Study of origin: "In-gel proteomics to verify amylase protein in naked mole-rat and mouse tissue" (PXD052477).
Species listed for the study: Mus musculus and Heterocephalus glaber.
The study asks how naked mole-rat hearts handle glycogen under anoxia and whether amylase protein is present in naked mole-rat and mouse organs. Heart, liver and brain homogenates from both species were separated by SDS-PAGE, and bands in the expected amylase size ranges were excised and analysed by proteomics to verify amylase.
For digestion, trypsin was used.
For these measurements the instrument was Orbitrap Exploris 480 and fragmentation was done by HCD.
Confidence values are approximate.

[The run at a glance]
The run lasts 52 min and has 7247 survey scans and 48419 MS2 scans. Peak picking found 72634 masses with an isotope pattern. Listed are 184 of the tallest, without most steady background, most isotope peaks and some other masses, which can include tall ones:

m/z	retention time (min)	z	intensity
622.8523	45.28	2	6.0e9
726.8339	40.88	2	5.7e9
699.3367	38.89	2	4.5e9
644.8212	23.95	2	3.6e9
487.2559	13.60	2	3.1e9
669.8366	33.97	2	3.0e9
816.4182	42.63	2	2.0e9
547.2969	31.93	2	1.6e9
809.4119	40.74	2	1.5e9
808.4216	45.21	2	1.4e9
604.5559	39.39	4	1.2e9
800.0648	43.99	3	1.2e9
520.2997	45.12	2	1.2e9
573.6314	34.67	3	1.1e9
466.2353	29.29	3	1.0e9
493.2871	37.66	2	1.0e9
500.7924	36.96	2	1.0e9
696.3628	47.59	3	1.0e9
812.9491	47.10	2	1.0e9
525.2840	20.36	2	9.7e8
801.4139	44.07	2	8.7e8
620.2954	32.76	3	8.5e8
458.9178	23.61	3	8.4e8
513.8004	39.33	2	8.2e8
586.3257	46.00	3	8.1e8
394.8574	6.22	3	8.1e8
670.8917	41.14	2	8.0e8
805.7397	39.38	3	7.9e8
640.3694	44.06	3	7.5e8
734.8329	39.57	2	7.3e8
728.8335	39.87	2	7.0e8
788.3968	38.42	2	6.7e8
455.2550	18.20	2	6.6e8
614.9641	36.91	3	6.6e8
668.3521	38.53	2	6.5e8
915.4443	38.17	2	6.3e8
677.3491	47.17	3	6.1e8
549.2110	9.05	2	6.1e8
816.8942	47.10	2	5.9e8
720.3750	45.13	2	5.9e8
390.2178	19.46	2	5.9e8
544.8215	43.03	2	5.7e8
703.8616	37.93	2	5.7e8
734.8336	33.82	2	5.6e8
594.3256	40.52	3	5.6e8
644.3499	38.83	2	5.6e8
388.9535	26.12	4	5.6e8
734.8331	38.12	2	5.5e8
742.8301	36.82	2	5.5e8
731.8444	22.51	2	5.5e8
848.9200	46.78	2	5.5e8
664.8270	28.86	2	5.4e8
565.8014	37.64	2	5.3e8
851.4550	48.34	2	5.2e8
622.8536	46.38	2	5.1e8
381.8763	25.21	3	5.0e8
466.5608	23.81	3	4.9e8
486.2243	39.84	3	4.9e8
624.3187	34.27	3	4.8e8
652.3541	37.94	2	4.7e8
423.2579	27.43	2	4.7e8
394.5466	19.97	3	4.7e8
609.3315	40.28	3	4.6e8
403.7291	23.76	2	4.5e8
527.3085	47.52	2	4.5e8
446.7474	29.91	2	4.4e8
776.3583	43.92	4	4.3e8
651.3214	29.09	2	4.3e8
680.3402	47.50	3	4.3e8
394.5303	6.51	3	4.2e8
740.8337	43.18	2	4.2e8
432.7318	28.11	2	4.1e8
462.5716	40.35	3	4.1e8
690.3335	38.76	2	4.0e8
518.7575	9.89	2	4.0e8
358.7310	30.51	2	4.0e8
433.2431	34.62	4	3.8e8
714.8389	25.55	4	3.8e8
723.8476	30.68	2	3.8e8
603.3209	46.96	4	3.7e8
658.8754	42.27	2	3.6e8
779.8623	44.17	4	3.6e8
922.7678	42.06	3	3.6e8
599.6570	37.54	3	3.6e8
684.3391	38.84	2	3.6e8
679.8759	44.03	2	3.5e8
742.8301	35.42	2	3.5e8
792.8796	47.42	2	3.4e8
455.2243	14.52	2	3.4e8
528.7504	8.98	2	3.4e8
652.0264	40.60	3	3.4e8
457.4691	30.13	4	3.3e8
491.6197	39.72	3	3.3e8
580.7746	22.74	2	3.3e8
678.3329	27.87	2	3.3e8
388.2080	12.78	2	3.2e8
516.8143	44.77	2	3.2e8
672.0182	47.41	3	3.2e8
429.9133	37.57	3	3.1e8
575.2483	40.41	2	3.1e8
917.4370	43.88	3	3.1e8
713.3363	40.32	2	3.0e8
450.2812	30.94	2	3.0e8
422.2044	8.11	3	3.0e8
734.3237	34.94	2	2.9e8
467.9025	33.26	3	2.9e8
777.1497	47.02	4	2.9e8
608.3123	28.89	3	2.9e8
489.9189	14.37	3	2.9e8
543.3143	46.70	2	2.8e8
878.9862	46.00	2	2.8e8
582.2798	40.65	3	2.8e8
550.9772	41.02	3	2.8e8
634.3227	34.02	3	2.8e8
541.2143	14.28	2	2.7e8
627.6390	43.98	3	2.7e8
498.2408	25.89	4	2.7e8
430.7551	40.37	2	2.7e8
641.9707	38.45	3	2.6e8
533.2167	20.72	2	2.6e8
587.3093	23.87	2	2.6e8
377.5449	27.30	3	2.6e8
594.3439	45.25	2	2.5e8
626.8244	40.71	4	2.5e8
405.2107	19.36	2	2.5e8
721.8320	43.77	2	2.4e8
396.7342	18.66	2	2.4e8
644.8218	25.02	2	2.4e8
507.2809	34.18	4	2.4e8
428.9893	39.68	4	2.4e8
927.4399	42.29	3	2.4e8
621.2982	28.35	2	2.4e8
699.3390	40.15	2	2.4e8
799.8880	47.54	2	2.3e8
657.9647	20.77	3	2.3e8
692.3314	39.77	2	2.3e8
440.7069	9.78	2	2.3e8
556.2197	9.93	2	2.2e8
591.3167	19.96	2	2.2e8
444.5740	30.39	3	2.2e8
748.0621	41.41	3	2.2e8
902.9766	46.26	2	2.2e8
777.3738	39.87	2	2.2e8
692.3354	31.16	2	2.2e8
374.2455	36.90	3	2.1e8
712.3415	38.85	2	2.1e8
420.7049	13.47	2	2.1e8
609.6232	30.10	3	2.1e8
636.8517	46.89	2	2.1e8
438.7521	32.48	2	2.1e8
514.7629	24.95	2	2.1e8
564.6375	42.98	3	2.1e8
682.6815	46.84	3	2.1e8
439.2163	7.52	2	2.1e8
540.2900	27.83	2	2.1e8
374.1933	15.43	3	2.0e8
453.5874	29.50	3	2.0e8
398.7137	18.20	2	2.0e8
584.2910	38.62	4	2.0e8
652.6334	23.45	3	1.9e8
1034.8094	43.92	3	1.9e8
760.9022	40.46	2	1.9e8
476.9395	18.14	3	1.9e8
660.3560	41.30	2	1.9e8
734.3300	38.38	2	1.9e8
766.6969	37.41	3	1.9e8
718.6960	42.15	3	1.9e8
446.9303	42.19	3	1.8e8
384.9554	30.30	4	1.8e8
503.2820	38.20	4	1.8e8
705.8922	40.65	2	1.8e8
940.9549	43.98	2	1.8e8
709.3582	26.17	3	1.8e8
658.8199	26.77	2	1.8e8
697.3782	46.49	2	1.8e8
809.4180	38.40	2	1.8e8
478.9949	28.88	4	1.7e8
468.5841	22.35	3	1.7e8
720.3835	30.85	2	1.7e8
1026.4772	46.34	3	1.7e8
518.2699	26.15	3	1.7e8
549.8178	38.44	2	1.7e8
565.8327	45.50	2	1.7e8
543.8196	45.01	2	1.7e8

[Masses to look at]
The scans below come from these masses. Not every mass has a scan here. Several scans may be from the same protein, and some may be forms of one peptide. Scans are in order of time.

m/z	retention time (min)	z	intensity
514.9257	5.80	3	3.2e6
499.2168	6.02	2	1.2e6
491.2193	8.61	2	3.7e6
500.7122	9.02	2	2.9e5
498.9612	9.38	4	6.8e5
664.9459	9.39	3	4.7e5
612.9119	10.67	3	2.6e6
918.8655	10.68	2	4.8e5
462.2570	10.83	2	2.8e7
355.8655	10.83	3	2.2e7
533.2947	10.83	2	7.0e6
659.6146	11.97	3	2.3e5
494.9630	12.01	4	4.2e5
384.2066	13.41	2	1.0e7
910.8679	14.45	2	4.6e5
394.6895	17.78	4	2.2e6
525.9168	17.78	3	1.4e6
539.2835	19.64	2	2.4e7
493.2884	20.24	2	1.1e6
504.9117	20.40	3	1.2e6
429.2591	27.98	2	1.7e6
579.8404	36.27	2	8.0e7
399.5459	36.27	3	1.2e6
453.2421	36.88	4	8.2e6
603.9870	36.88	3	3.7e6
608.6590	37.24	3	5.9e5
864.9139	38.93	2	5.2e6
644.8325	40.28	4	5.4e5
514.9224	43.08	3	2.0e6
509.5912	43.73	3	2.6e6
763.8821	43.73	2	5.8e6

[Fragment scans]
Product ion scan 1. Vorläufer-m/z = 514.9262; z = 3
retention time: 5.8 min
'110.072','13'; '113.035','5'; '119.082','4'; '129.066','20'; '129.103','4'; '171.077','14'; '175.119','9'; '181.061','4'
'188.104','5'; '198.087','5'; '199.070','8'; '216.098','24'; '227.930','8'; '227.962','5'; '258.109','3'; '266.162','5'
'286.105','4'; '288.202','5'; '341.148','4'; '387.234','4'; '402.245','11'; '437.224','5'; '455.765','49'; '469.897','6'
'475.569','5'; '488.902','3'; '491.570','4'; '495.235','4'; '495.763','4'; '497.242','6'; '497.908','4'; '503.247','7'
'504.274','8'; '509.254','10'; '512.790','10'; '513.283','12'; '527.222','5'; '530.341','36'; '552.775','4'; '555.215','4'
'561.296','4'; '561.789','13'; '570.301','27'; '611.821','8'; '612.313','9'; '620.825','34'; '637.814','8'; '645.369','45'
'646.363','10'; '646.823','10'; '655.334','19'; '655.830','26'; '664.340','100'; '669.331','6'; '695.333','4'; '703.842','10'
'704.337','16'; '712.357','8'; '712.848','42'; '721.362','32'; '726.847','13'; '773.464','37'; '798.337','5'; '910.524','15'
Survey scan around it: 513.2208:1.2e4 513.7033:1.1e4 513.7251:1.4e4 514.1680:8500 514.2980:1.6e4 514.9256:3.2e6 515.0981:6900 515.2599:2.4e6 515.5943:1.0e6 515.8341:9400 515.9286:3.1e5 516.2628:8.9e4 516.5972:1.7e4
Ion assignments: 175.119 y1 +R | 288.202 y2 +L | 402.245 y3 +N | 530.341 y4 +K | 645.369 y5 +D | 773.464 y6 +K | 387.234 y6 2+ | 910.524 y7 +H | 455.765 y7 2+ | 513.283 y8 2+ +N(+0.98) | 570.301 y9 2+ +N | 620.825 y10 2+ +T | 664.340 y11 2+ +S | 721.362 y12 2+ +N | 216.098 b2 +TN | 504.274 y8-H2O 2+ | 561.296 y9-H2O 2+ | 561.789 y9-NH3 2+ | 611.821 y10-H2O 2+ | 612.313 y10-NH3 2+ | 655.334 y11-H2O 2+ | 655.830 y11-NH3 2+ | 712.357 y12-H2O 2+ | 712.848 y12-NH3 2+ | 198.087 b2-H2O | 199.070 b2-NH3 | 286.105 b3-NH3 | 188.104 a2 | 509.254 prec-NH3 3+ | 266.162 internal HK | 495.235 internal NN(+0.98)HK | 110.072 immonium H
Assignment: TNSTNN(+0.98)HKDKNLR
Confidence in the match: 55%
Close rivals: TNSTN(+0.98)NHKDKNLR (prob. 45%)

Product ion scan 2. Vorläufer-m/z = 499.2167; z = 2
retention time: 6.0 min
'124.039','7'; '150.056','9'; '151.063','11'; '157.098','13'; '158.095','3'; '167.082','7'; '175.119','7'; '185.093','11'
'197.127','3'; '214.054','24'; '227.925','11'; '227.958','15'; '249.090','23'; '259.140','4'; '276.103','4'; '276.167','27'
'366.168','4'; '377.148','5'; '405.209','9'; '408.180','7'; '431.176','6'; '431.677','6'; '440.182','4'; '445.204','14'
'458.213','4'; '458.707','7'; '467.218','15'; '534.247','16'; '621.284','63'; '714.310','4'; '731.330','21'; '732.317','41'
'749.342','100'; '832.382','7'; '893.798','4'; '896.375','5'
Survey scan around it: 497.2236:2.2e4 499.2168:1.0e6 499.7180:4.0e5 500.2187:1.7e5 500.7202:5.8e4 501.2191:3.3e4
Ion assignments: 175.119 y1 +R | 276.167 y2 +T | 405.209 y3 +E | 534.247 y4 +E | 621.284 y5 +S | 749.342 y6 +Q | 896.375 y7 +M(+15.99) | 249.090 b2 +TM(+15.99) | 377.148 b3 +Q | 158.095 y1-NH3 | 259.140 y2-NH3 | 731.330 y6-H2O | 732.317 y6-NH3 | 366.168 y6-H2O 2+ | 832.382 y7-CH4SO | 440.182 y7-NH3 2+ | 185.093 b2-CH4SO | 467.218 prec-CH4SO 2+ | 276.103 internal M(+15.99)Q
Assignment: TM(+15.99)QSEETR
Confidence in the match: 99%

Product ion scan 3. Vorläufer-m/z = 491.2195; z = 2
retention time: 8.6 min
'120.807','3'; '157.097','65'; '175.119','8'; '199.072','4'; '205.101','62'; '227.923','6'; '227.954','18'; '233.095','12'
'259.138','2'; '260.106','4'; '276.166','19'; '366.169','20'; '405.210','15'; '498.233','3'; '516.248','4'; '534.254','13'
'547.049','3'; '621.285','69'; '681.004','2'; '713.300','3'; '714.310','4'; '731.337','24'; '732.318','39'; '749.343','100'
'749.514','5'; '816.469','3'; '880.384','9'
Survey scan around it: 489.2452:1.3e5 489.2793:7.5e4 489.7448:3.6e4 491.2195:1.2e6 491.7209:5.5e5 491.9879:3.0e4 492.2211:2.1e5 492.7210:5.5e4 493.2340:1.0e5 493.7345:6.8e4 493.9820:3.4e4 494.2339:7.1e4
Against scan 2, the neutral mass is about 15.99 Da lighter. Shared peaks include that scan's y1, y2, y3, y4, y5 and y6. Shifted by that mass: that scan's b2 to 233.095, y7 to 880.384.
Ion assignments: 175.119 y1 +R | 276.166 y2 +T | 405.210 y3 +E | 534.254 y4 +E | 621.285 y5 +S | 749.343 y6 +Q | 880.384 y7 +M | 233.095 b2 +TM | 259.138 y2-NH3 | 731.337 y6-H2O | 732.318 y6-NH3 | 366.169 y6-H2O 2+ | 205.101 a2 | 260.106 internal MQ
Assignment: TMQSEETR
Confidence in the match: 99%

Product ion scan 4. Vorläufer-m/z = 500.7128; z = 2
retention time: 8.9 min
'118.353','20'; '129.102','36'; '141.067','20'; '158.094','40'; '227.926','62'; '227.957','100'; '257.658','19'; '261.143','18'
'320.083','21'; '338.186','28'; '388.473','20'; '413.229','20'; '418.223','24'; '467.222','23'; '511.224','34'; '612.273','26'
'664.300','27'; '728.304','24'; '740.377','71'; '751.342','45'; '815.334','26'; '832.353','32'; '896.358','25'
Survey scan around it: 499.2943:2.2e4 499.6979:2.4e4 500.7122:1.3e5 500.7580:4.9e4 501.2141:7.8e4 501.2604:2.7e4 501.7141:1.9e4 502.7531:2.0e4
Ion assignments: 338.186 y2 +YR | 467.222 y3 +E | 728.304 y5 +NM(+15.99) | 815.334 y6 +S | 751.342 y6-CH4SO | 158.094 a2
Assignment: NASNM(+15.99)EYR
Confidence in the match: 99%

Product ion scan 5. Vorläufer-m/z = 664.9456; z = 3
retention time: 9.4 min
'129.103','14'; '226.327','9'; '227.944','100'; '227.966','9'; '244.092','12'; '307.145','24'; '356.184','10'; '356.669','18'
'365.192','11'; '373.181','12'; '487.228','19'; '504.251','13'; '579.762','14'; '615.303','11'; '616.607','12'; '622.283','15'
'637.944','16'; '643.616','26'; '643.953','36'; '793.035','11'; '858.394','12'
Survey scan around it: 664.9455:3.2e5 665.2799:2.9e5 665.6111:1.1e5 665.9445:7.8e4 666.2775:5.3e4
Ion assignments: 307.145 y2 +C(+57.02)K | 373.181 b3 +RSE | 487.228 b4 +N | 365.192 b6 2+ +KN | 858.394 b7 +E | 579.762 b10 2+ +GQD | 129.103 y1-H2O | 356.184 b6-H2O 2+ | 356.669 b6-NH3 2+ | 643.616 prec-CH4SO 3+ | 643.953 prec-CH4SO 3+ isotope
Assignment: RSENKNEGQDAM(+15.99)M(+15.99)YC(+57.02)K
Confidence in the match: 90%

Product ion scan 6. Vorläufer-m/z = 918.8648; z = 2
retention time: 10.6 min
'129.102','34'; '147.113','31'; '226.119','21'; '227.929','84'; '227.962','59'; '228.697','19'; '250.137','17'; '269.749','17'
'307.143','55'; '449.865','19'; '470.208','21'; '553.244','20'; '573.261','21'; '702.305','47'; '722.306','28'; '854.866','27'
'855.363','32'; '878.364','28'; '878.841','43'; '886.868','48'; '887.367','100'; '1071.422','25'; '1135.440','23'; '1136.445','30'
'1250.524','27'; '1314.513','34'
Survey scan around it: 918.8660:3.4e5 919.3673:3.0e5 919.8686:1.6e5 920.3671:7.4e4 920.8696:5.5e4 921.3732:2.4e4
Ion assignments: 147.113 y1 +K | 307.143 y2 +C(+57.02) | 470.208 y3 +Y | 1135.440 y9 | 573.261 b5 | 702.305 b6 +E | 129.102 y1-H2O | 553.244 y4-CH4SO | 1071.422 y9-CH4SO | 1314.513 y11-CH4SO | 886.868 prec-CH4SO 2+ | 887.367 prec-CH4SO 2+ isotope | 1136.445 y9 isotope
Assignment: SENKNEGQDAM(+15.99)M(+15.99)YC(+57.02)K
Confidence in the match: 90%

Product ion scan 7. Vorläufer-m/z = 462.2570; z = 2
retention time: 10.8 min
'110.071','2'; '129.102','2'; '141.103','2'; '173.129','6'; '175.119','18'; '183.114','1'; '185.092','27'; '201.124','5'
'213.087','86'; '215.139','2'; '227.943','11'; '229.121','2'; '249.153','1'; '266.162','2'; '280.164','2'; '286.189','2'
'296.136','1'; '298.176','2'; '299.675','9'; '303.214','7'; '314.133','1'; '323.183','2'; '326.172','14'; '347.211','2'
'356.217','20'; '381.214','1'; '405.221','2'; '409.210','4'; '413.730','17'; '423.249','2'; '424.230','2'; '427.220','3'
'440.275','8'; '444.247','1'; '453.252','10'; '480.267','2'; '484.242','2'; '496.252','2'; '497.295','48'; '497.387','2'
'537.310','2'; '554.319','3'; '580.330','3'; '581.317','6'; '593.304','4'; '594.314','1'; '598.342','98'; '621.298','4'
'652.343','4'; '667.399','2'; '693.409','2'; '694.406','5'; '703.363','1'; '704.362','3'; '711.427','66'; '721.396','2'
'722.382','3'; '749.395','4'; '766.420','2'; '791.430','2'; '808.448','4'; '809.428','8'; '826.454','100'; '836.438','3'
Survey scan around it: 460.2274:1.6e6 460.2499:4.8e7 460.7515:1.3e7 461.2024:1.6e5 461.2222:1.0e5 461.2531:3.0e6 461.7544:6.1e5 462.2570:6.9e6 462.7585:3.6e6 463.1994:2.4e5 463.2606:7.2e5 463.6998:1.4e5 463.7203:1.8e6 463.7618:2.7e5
Ion assignments: 175.119 y1 +R | 303.214 y2 +K | 440.275 y3 +H | 497.295 y4 +G | 249.153 y4 2+ | 598.342 y5 +T | 299.675 y5 2+ | 711.427 y6 +I | 356.217 y6 2+ | 826.454 y7 +D | 413.730 y7 2+ | 213.087 b2 +PD | 326.172 b3 +I | 427.220 b4 +T | 484.242 b5 +G | 621.298 b6 +H | 749.395 b7 +K | 286.189 y2-NH3 | 423.249 y3-NH3 | 480.267 y4-NH3 | 580.330 y5-H2O | 581.317 y5-NH3 | 694.406 y6-NH3 | 347.211 y6-H2O 2+ | 808.448 y7-H2O | 809.428 y7-NH3 | 405.221 y7-NH3 2+ | 409.210 b4-H2O | 185.092 a2 | 298.176 a3 | 593.304 a6 | 721.396 a7 | 453.252 prec-H2O 2+ | 201.124 internal DI-CO | 215.139 internal IT | 229.121 internal DI | 266.162 internal HK | 296.136 internal TGH | 323.183 internal GHK | 424.230 internal TGHK | 110.071 immonium H
Assignment: PDITGHKR
Confidence in the match: 99%

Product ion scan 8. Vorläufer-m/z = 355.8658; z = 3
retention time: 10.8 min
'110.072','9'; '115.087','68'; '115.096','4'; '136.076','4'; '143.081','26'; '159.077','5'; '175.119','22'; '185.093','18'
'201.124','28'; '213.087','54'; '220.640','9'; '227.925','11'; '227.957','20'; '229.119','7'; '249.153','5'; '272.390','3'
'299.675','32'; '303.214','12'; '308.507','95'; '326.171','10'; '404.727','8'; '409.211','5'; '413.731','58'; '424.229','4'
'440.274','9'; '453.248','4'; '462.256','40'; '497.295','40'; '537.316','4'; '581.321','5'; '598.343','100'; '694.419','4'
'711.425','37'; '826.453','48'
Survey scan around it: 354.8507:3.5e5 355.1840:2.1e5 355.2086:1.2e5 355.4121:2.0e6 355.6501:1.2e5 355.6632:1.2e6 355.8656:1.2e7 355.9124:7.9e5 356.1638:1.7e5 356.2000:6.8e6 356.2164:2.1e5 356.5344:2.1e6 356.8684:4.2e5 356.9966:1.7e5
Relative to scan 7, this peptide measures about 142.08 Da heavier. The two peak together, so the shorter may have broken off the longer in the ion source. Recurring here: scan 7's y3, y4, y4 2+, y5, y5 2+, y6, y7 and y7 2+.
Ion assignments: 175.119 y1 +R | 303.214 y2 +K | 440.274 y3 +H | 220.640 y3 2+ | 497.295 y4 +G | 249.153 y4 2+ | 598.343 y5 +T | 299.675 y5 2+ | 711.425 y6 +I | 826.453 y7 +D | 413.731 y7 2+ | 462.256 y8 2+ +P | 308.507 y8 3+ | 143.081 b2 +AA | 581.321 y5-NH3 | 404.727 y7-H2O 2+ | 453.248 y8-H2O 2+ | 115.087 a2 | 159.077 internal TG | 185.093 internal PD-CO | 201.124 internal DI-CO | 213.087 internal PD | 229.119 internal DI | 326.171 internal PDI | 424.229 internal TGHK | 110.072 immonium H
Assignment: AAPDITGHKR
Confidence in the match: 99%

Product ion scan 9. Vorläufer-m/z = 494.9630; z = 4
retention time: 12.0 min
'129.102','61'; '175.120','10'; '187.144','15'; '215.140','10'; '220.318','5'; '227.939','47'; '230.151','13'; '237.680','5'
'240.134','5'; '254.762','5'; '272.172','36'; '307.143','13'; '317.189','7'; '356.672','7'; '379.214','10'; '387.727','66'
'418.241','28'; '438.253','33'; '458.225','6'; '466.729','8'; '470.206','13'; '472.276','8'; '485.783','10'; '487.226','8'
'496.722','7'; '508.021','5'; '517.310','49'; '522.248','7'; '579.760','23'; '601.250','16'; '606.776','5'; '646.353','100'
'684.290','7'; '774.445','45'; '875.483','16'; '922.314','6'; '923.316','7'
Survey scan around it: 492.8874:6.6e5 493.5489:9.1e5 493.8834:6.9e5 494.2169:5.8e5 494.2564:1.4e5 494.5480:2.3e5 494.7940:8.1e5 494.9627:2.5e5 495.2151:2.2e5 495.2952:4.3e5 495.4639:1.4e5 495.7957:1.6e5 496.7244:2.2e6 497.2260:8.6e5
Against scan 5, this peptide measures about 15.99 Da lighter. Recurring here: that scan's b4, b10 2+ and y2.
Ion assignments: 307.143 y2 +C(+57.02)K | 470.206 y3 +Y | 601.250 y4 +M | 487.226 b4 | 522.248 b9 2+ | 579.760 b10 2+ +D | 129.102 y1-H2O | 684.290 y5-CH4SO | 356.672 b6-NH3 2+
Assignment: RSENKNEGQDAM(+15.99)MYC(+57.02)K
Confidence in the match: 85%
Likely interfering peptide: LTKEVTAAR/2 at m/z 494.79, with 175.120 y1 | 215.140 b2 | 418.241 y4 | 472.276 b4 | 517.310 y5 | 646.353 y6 | 774.445 y7

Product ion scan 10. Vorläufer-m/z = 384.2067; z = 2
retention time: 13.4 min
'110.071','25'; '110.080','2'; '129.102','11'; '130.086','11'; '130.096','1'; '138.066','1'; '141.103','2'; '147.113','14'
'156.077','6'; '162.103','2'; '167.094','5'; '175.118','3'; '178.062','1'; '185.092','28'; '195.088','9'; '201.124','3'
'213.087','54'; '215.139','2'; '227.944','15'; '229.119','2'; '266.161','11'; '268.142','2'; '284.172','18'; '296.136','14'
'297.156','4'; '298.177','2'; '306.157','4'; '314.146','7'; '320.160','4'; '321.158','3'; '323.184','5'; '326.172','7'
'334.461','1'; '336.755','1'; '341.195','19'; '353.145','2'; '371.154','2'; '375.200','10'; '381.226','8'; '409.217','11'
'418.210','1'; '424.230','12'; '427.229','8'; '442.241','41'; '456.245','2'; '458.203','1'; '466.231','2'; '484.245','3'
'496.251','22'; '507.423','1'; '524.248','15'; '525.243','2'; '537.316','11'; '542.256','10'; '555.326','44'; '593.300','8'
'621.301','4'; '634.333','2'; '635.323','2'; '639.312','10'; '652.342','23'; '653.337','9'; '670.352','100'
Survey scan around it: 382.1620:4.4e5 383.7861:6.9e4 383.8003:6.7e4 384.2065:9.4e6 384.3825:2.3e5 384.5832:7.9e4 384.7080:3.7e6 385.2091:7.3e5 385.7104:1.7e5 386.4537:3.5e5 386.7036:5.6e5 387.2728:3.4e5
Compared with scan 7, the neutral mass is about 156.10 Da lighter. Shared peaks include that scan's b2, b3, b5 and b6. Shifted by that mass: scan 7's y2 to 147.113 (y1 here), y3 to 284.172 (y2 here), y4 to 341.195 (y3 here), y5 to 442.241 (y4 here), y6 to 555.326 (y5 here).
Ion assignments: 147.113 y1 +K | 284.172 y2 +H | 341.195 y3 +G | 442.241 y4 +T | 555.326 y5 +I | 670.352 y6 +D | 213.087 b2 +PD | 326.172 b3 +I | 484.245 b5 +TG | 621.301 b6 +H | 129.102 y1-H2O | 130.086 y1-NH3 | 266.161 y2-H2O | 323.184 y3-H2O | 424.230 y4-H2O | 537.316 y5-H2O | 652.342 y6-H2O | 466.231 b5-H2O | 185.092 a2 | 298.177 a3 | 456.245 a5 | 375.200 prec-H2O 2+ | 167.094 internal GH-CO | 195.088 internal GH | 201.124 internal DI-CO | 215.139 internal IT | 229.119 internal DI | 296.136 internal TGH | 409.217 internal ITGH | 110.071 immonium H
Assignment: PDITGHK
Confidence in the match: 99%

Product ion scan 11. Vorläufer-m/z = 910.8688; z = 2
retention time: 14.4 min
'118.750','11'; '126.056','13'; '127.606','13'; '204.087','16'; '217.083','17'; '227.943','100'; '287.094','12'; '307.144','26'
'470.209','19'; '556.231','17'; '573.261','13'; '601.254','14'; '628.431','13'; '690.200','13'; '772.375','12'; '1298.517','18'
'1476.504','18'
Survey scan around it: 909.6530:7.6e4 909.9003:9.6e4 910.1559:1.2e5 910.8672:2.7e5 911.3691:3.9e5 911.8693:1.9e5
Compared with scan 6, this peptide measures about 15.99 Da lighter. Recurring here: that scan's b5, y2 and y3.
Ion assignments: 307.144 y2 +C(+57.02)K | 470.209 y3 +Y | 601.254 y4 +M | 217.083 b2 +SE | 573.261 b5 +NKN | 1298.517 y11-CH4SO | 556.231 b5-NH3
Assignment: SENKNEGQDAM(+15.99)MYC(+57.02)K
Confidence in the match: 80%
Close rivals: SENKNEGQDAMM(+15.99)YC(+57.02)K (prob. 10%)

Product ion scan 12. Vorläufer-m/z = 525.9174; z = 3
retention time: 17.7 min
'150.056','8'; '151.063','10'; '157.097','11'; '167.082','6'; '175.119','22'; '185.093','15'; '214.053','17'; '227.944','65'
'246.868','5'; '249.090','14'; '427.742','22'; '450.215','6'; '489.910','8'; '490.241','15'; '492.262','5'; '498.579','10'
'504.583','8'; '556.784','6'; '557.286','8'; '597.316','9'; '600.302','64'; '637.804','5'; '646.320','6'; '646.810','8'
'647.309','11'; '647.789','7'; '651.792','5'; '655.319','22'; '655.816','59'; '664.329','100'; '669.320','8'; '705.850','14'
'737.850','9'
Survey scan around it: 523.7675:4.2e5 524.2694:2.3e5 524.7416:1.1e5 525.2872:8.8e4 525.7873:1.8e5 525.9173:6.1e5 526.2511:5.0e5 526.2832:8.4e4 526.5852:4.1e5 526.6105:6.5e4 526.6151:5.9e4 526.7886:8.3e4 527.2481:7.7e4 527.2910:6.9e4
Ion assignments: 175.119 y1 +R | 427.742 y6 2+ | 492.262 y7 2+ +E | 556.784 y8 2+ +E | 600.302 y9 2+ +S | 664.329 y10 2+ +Q | 737.850 y11 2+ +M(+15.99) | 249.090 b2 +TM(+15.99) | 655.319 y10-H2O 2+ | 655.816 y10-NH3 2+ | 705.850 y11-CH4SO 2+ | 185.093 b2-CH4SO | 504.583 prec-CH4SO 3+ | 557.286 y8 2+ isotope
Assignment: TM(+15.99)QSEETRVWHR
Confidence in the match: 99%

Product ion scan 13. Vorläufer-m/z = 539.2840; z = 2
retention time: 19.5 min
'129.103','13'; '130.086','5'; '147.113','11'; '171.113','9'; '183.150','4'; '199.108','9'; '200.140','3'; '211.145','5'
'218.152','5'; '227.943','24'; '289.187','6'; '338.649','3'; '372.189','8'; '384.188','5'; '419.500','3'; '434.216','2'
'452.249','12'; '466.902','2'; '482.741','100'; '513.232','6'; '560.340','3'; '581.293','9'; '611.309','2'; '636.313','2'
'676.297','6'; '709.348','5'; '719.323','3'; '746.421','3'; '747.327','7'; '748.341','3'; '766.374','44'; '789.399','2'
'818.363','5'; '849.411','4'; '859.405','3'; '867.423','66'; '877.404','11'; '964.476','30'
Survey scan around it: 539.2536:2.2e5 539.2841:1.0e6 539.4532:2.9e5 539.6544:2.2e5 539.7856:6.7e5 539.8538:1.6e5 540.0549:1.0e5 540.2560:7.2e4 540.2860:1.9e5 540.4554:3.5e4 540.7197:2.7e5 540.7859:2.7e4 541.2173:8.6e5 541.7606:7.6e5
Ion assignments: 147.113 y1 +K | 218.152 y2 +A | 289.187 y3 +A | 452.249 y4 +Y | 581.293 y5 +E | 709.348 y6 +Q | 766.374 y7 +G | 867.423 y8 +T | 434.216 y8 2+ | 964.476 y9 +P | 482.741 y9 2+ | 211.145 b2 +IP | 129.103 y1-H2O | 130.086 y1-NH3 | 200.140 y2-H2O | 849.411 y8-H2O | 183.150 a2 | 171.113 internal PT-CO | 199.108 internal PT | 384.188 internal PTGQ | 513.232 internal PTGQE | 676.297 internal PTGQEY
Assignment: IPTGQEYAAK
Confidence in the match: 99%

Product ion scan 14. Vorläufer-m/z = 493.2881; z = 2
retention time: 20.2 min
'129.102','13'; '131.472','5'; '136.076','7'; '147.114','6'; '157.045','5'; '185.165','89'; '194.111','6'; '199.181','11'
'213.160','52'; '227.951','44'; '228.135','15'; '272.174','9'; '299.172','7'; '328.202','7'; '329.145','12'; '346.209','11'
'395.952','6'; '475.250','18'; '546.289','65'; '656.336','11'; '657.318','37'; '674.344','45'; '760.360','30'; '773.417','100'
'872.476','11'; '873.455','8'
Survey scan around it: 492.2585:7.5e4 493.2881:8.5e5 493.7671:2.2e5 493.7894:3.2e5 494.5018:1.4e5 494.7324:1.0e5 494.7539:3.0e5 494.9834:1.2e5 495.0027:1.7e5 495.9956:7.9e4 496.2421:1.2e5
Ion assignments: 147.114 y1 +K | 346.209 y3 +QA | 475.250 y4 +E | 546.289 y5 +A | 674.344 y6 +Q | 773.417 y7 +V | 872.476 y8 +V | 213.160 b2 +LV | 129.102 y1-H2O | 656.336 y6-H2O | 657.318 y6-NH3 | 185.165 a2 | 228.135 internal VQ | 299.172 internal VQA | 329.145 internal QAE
Assignment: LVVQAEQAK
Confidence in the match: 99%

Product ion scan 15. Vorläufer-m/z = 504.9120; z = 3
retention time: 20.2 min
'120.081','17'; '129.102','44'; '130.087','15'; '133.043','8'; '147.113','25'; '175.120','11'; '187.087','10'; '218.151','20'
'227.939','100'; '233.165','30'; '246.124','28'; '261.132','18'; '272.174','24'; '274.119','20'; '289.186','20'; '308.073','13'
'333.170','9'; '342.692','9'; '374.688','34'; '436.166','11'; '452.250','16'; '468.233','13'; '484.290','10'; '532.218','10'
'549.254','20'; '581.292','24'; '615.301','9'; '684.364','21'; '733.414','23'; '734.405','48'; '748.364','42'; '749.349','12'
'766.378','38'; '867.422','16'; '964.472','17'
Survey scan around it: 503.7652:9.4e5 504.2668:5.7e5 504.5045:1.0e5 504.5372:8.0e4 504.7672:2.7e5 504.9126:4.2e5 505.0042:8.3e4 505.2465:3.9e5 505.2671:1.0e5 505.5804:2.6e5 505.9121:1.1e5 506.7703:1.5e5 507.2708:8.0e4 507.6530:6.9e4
Against scan 13, this peptide measures about 435.16 Da heavier. Shared peaks include that scan's y1, y2, y3, y4, y5, y7, y8 and y9.
Ion assignments: 147.113 y1 +K | 218.151 y2 +A | 289.186 y3 +A | 452.250 y4 +Y | 581.292 y5 +E | 766.378 y7 +GQ | 867.422 y8 +T | 964.472 y9 +P | 308.073 b2 +C(+57.02)M(+15.99) | 436.166 b3 +K | 549.254 b4 +I | 129.102 y1-H2O | 130.087 y1-NH3 | 748.364 y7-H2O | 749.349 y7-NH3 | 374.688 y7-H2O 2+ | 532.218 b4-NH3 | 133.043 a1
Assignment: C(+57.02)M(+15.99)KIPTGQEYAAK
Confidence in the match: 99%

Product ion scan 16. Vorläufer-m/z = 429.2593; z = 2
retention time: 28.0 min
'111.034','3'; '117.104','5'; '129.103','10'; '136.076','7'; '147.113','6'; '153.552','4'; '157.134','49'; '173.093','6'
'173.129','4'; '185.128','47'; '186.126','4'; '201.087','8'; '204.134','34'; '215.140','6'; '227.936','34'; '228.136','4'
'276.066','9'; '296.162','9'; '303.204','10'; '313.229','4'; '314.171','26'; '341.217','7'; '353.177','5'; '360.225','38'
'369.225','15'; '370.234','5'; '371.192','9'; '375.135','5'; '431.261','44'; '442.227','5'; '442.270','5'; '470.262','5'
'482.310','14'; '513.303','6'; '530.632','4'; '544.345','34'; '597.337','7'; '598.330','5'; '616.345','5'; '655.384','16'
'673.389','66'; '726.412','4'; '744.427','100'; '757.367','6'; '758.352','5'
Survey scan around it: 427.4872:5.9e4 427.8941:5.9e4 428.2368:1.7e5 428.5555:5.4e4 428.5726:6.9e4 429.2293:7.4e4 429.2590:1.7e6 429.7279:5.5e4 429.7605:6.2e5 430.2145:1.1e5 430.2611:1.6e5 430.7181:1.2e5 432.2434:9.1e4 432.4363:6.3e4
Ion assignments: 147.113 y1 +K | 204.134 y2 +G | 303.204 y3 +V | 360.225 y4 +G | 431.261 y5 +A | 544.345 y6 +L | 673.389 y7 +E | 744.427 y8 +A | 185.128 b2 +IA | 314.171 b3 +E | 129.103 y1-H2O | 655.384 y7-H2O | 726.412 y8-H2O | 296.162 b3-H2O | 157.134 a2 | 173.093 internal AE-CO | 201.087 internal AE | 228.136 internal AGV | 341.217 internal LAGV | 371.192 internal ELAG
Assignment: IAELAGVGK
Confidence in the match: 99%

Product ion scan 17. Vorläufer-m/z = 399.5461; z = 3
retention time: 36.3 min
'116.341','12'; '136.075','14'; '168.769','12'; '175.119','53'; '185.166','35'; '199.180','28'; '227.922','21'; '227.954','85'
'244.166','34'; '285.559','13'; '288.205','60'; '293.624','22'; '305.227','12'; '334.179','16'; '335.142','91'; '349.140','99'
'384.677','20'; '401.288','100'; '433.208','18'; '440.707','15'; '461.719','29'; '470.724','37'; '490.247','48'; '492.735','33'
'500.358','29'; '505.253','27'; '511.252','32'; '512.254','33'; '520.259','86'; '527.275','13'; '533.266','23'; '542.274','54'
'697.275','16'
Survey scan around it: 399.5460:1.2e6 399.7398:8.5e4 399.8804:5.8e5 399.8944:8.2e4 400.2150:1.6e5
Ion assignments: 175.119 y1 +R | 288.205 y2 +I | 401.288 y3 +I | 500.358 y4 +V | 334.179 y5 2+ +E(+37.95) | 492.735 y8 2+ +TSE | 542.274 y9 2+ +V | 697.275 b6 | 433.208 y7-H2O 2+ | 533.266 y9-H2O 2+ | 185.166 a2
Assignment: IVTSEEVIIR plus a calcium ion in place of two protons (+37.947 Da), site not determined
Confidence in the match: 90%

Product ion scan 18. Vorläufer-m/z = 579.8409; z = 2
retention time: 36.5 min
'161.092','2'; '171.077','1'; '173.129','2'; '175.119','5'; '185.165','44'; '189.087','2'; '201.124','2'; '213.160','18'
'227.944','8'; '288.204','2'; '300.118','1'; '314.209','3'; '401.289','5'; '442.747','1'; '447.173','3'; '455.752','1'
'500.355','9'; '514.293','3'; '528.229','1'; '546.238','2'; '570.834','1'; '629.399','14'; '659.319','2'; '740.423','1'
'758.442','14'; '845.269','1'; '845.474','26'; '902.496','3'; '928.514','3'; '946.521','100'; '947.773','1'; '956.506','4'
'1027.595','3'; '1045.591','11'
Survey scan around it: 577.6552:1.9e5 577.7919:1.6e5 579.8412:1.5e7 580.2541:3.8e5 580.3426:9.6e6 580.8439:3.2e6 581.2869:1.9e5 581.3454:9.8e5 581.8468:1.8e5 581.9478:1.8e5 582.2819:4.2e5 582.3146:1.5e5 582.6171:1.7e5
Against scan 17, this peptide measures about 37.95 Da lighter. Recurring here: that scan's y1, y2, y3 and y4. Shifted by that mass: scan 17's b6 to 659.319.
Ion assignments: 175.119 y1 +R | 288.204 y2 +I | 401.289 y3 +I | 500.355 y4 +V | 629.399 y5 +E | 758.442 y6 +E | 845.474 y7 +S | 946.521 y8 +T | 1045.591 y9 +V | 213.160 b2 +IV | 314.209 b3 +T | 659.319 b6 +SEE | 928.514 y8-H2O | 514.293 y9-H2O 2+ | 185.165 a2 | 570.834 prec-H2O 2+ | 161.092 internal TS-CO | 171.077 internal TS-H2O | 173.129 internal VT-CO | 189.087 internal TS | 201.124 internal VT | 447.173 internal TSEE
Assignment: IVTSEEVIIR
Confidence in the match: 99%

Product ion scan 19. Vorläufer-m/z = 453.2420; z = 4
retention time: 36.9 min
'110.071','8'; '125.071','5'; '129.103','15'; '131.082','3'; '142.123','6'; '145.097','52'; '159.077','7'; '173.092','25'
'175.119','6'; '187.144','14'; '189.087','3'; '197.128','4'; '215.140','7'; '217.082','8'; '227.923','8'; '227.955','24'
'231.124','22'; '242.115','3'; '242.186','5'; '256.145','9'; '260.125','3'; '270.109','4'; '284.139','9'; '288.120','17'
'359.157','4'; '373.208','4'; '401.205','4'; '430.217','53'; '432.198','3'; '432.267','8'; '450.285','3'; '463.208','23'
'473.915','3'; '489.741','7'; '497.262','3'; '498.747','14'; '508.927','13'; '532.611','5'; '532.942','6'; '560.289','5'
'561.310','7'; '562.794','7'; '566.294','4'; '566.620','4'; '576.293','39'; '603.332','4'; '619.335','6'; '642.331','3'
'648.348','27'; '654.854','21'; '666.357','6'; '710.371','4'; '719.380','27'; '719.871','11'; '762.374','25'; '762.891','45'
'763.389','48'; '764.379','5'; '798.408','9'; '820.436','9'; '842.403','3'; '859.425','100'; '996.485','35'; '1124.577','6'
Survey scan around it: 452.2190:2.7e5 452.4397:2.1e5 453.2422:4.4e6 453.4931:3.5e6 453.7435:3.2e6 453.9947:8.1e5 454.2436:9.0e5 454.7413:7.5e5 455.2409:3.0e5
Ion assignments: 175.119 y1 +R | 463.208 y3 +C(+57.02)Q | 576.293 y4 +I | 762.374 y5 +W | 859.425 y6 +P | 430.217 y6 2+ | 996.485 y7 +H | 498.747 y7 2+ | 1124.577 y8 +K | 562.794 y8 2+ | 619.335 y9 2+ +L | 654.854 y10 2+ +A | 719.380 y11 2+ +E | 762.891 y12 2+ +S | 508.927 y12 3+ | 798.408 y13 2+ +A | 532.611 y13 3+ | 566.294 y14 3+ +T | 215.140 b2 +IT | 373.208 b4 +AS | 842.403 y6-NH3 | 710.371 y11-H2O 2+ | 197.128 b2-H2O | 187.144 a2 | 131.082 internal AS-CO | 145.097 internal TA-CO | 159.077 internal AS | 173.092 internal TA | 189.087 internal SE-CO | 217.082 internal SE | 242.115 internal TAS-H2O | 242.186 internal LK | 256.145 internal PW-CO | 260.125 internal TAS | 270.109 internal ASE-H2O | 284.139 internal PW | 288.120 internal ASE | 359.157 internal ASEA | 401.205 internal SEAL | 450.285 internal ALKH | 110.071 immonium H | 532.942 y13 3+ isotope | 763.389 y12 2+ isotope
Assignment: ITASEALKHPWIC(+57.02)QR
Confidence in the match: 99%

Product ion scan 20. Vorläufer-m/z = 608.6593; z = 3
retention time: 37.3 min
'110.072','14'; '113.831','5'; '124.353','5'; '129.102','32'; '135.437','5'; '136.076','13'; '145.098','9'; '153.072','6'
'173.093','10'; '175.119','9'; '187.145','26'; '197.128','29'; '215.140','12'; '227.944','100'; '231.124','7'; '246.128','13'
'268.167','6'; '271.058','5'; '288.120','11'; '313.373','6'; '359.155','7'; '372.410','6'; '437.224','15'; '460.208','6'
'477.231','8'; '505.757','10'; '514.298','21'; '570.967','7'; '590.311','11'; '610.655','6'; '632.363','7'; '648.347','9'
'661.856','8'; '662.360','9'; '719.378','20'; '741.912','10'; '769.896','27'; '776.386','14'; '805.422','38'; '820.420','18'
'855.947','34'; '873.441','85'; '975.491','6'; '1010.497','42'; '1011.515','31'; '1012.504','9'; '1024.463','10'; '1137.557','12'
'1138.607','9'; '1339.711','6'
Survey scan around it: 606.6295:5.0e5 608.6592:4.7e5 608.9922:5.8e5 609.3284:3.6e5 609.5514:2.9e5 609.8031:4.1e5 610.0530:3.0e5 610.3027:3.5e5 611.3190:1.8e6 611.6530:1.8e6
Compared with scan 19, the neutral mass is about 14.02 Da heavier. Recurring here: that scan's b2 and y1. Moved by the same mass, divided by the ion's charge: scan 19's y3 to 477.231, y4 to 590.311, y5 to 776.386, y6 to 873.441, y6 2+ to 437.224.
Ion assignments: 175.119 y1 +R | 477.231 y3 +C(+71.04)Q | 590.311 y4 +I | 776.386 y5 +W | 873.441 y6 +P | 437.224 y6 2+ | 1010.497 y7 +H | 505.757 y7 2+ | 1138.607 y8 +K | 661.856 y10 2+ +AL | 769.896 y12 2+ +SE | 805.422 y13 2+ +A | 855.947 y14 2+ +T | 570.967 y14 3+ | 215.140 b2 +IT | 197.128 b2-H2O | 268.167 b3-H2O | 187.145 a2 | 145.098 internal TA-CO | 173.093 internal TA | 288.120 internal ASE | 359.155 internal ASEA | 110.072 immonium H | 662.360 y10 2+ isotope
Assignment: ITASEALKHPWIC(+71.04)QR
Confidence in the match: 75%

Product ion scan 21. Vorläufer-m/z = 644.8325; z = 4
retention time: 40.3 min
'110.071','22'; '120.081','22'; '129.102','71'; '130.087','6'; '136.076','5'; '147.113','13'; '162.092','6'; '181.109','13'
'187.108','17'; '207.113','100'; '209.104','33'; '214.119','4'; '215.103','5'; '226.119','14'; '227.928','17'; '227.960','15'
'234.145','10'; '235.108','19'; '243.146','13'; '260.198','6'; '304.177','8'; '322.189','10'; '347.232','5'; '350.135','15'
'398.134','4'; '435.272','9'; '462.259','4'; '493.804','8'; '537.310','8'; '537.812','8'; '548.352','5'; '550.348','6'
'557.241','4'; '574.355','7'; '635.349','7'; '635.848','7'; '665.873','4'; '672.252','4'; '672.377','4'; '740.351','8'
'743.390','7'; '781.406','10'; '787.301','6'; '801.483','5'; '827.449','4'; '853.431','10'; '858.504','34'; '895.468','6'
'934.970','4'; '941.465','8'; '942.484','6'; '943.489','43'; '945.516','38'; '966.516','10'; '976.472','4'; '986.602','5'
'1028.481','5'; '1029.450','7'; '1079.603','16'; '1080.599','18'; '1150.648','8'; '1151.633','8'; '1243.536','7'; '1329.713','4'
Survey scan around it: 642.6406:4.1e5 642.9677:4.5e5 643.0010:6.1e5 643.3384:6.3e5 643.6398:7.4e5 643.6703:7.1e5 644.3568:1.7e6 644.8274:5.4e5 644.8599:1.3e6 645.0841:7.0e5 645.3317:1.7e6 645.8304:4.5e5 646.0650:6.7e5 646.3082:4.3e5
Ion assignments: 147.113 y1 +K | 260.198 y2 +L | 574.355 y6 | 801.483 y9 +GVA | 858.504 y10 +G | 986.602 y11 +K | 493.804 y11 2+ | 550.348 y12 2+ +L | 672.377 y14 2+ +DD(+14.02) | 943.489 y19 2+ | 781.406 y23 3+ | 235.108 b2 +SF | 350.135 b3 +D | 129.102 y1-H2O | 130.087 y1-NH3 | 934.970 y19-NH3 2+ | 207.113 a2 | 214.119 internal GGV | 243.146 internal KGG | 120.081 immonium F
Assignment: SFDVNKPGC(+57.02)EVDD(+14.02)LKGGVAGGSILK
Confidence in the match: 20%
Close rivals: SFDVNKPGC(+57.02)EVD(+14.02)DLKGGVAGGSILK (prob. 20%)

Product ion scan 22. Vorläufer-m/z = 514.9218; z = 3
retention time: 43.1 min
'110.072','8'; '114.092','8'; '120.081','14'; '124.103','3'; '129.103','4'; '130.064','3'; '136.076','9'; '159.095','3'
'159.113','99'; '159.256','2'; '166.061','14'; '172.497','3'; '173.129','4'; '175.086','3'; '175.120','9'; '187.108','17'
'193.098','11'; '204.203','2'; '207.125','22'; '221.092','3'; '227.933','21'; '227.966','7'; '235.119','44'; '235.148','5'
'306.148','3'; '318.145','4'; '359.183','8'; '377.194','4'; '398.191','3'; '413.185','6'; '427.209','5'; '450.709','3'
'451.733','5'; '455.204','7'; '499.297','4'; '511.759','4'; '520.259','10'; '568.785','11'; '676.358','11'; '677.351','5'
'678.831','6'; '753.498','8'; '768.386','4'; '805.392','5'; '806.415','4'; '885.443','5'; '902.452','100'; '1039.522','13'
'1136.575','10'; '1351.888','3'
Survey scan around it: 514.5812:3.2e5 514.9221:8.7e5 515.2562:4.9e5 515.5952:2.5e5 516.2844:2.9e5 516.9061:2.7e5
Ion assignments: 175.120 y1 +R | 377.194 y2 +W(+15.99) | 676.358 y4 +WI | 805.392 y5 +E | 902.452 y6 +P | 451.733 y6 2+ | 1039.522 y7 +H | 520.259 y7 2+ | 1136.575 y8 +P | 568.785 y8 2+ | 678.831 y10 2+ +GY | 187.108 b2 +SV | 359.183 y2-H2O | 159.113 a2 | 193.098 internal GY-CO | 207.125 internal PH-CO | 221.092 internal GY | 235.119 internal PH | 318.145 internal GYP | 413.185 internal PEW | 455.204 internal GYPH | 110.072 immonium H | 136.076 immonium Y
Assignment: SVGYPHPEWIW(+15.99)R
Confidence in the match: 75%

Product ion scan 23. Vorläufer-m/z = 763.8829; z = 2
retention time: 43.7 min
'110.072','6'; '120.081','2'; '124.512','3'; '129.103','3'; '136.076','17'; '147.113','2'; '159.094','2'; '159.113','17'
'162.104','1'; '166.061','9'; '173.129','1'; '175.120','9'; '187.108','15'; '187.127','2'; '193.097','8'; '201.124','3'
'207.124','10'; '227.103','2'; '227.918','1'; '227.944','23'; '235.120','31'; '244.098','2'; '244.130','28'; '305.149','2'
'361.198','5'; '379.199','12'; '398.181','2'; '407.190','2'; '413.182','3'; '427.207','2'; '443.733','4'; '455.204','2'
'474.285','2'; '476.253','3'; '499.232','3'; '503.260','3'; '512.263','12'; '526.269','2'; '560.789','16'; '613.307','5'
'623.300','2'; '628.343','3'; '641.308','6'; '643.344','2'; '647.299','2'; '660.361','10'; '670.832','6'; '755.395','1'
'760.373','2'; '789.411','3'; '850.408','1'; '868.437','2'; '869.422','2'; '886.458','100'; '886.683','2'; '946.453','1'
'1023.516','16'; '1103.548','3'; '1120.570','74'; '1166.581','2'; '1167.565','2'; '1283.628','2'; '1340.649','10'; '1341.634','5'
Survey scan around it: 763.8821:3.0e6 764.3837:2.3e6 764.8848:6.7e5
Ion assignments: 175.120 y1 +R | 361.198 y2 +W | 474.285 y3 +I | 660.361 y4 +W | 789.411 y5 +E | 886.458 y6 +P | 443.733 y6 2+ | 1023.516 y7 +H | 512.263 y7 2+ | 1120.570 y8 +P | 560.789 y8 2+ | 1283.628 y9 +Y | 1340.649 y10 +G | 670.832 y10 2+ | 187.108 b2 +SV | 244.130 b3 +G | 407.190 b4 +Y | 641.308 b6 +PH | 643.344 y4-NH3 | 868.437 y6-H2O | 869.422 y6-NH3 | 503.260 y7-H2O 2+ | 1103.548 y8-NH3 | 623.300 b6-H2O | 159.113 a2 | 379.199 a4 | 613.307 a6 | 207.124 internal PH-CO | 227.103 internal PE | 235.120 internal PH | 398.181 internal YPH | 413.182 internal PEW | 455.204 internal GYPH | 526.269 internal PEWI | 647.299 internal PHPEW | 760.373 internal PHPEWI | 110.072 immonium H | 136.076 immonium Y | 159.094 immonium W
Assignment: SVGYPHPEWIWR
Confidence in the match: 99%

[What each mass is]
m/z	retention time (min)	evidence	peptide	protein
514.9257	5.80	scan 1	TNSTNN(+0.98)HKDKNLR (site uncertain)	Nptn
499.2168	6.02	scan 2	TM(+15.99)QSEETR	Camk2d
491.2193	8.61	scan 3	TMQSEETR	Camk2d
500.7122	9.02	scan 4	NASNM(+15.99)EYR	Nptn
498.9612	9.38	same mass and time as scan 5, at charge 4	RSENKNEGQDAM(+15.99)M(+15.99)YC(+57.02)K	Nptn
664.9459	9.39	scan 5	RSENKNEGQDAM(+15.99)M(+15.99)YC(+57.02)K	Nptn
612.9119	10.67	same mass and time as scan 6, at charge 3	SENKNEGQDAM(+15.99)M(+15.99)YC(+57.02)K	Nptn
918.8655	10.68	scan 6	SENKNEGQDAM(+15.99)M(+15.99)YC(+57.02)K	Nptn
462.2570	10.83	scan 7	PDITGHKR	Nptn
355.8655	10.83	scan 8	AAPDITGHKR	Nptn
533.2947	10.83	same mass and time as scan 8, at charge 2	AAPDITGHKR	Nptn
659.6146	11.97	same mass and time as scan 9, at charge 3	RSENKNEGQDAM(+15.99)MYC(+57.02)K	Nptn
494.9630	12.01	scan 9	RSENKNEGQDAM(+15.99)MYC(+57.02)K	Nptn
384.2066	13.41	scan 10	PDITGHK	Nptn
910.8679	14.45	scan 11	SENKNEGQDAM(+15.99)MYC(+57.02)K (site uncertain)	Nptn
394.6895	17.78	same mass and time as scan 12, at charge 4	TM(+15.99)QSEETRVWHR	Camk2d
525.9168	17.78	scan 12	TM(+15.99)QSEETRVWHR	Camk2d
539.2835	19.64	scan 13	IPTGQEYAAK	Camk2d
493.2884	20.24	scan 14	LVVQAEQAK	Hapln1
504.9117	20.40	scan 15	C(+57.02)M(+15.99)KIPTGQEYAAK	Camk2d
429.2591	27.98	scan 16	IAELAGVGK	Foxred1
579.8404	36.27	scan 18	IVTSEEVIIR	Nptn
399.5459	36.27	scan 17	IVTSEEVIIR plus a calcium ion in place of two protons (+37.947 Da), site not determined	Nptn
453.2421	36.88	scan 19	ITASEALKHPWIC(+57.02)QR	Camk2d
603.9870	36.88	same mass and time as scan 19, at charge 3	ITASEALKHPWIC(+57.02)QR	Camk2d
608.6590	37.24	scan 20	ITASEALKHPWIC(+71.04)QR (uncertain)	Camk2d, if the peptide is right
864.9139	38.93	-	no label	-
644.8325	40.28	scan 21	SFDVNKPGC(+57.02)EVDD(+14.02)LKGGVAGGSILK (only a guess)	Eif2s3x (or a close relative), if the peptide is right
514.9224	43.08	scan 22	SVGYPHPEWIW(+15.99)R (uncertain)	Nptn, if the peptide is right
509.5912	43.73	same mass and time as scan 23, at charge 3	SVGYPHPEWIWR	Nptn
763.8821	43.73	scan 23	SVGYPHPEWIWR	Nptn

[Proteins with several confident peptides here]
- Scans 1, 4, 5, 6, 7, 8, 9, 10, 11, 17, 18 and 23: 9 peptides of Neuroplastin (Nptn, P97300, Mus musculus). These scans cover residues 150-159, 196-203, 235-271 and 380-392 of its 397 residues. Scan 22 may belong here too.
- Scans 2, 3, 12, 13, 15 and 19: 5 peptides of Calcium/calmodulin-dependent protein kinase type II subunit delta (Camk2d, Q6PHZ2, Mus musculus). These scans cover residues 31-43, 261-275 and 446-457 of its 499 residues. Scan 20 may belong here too.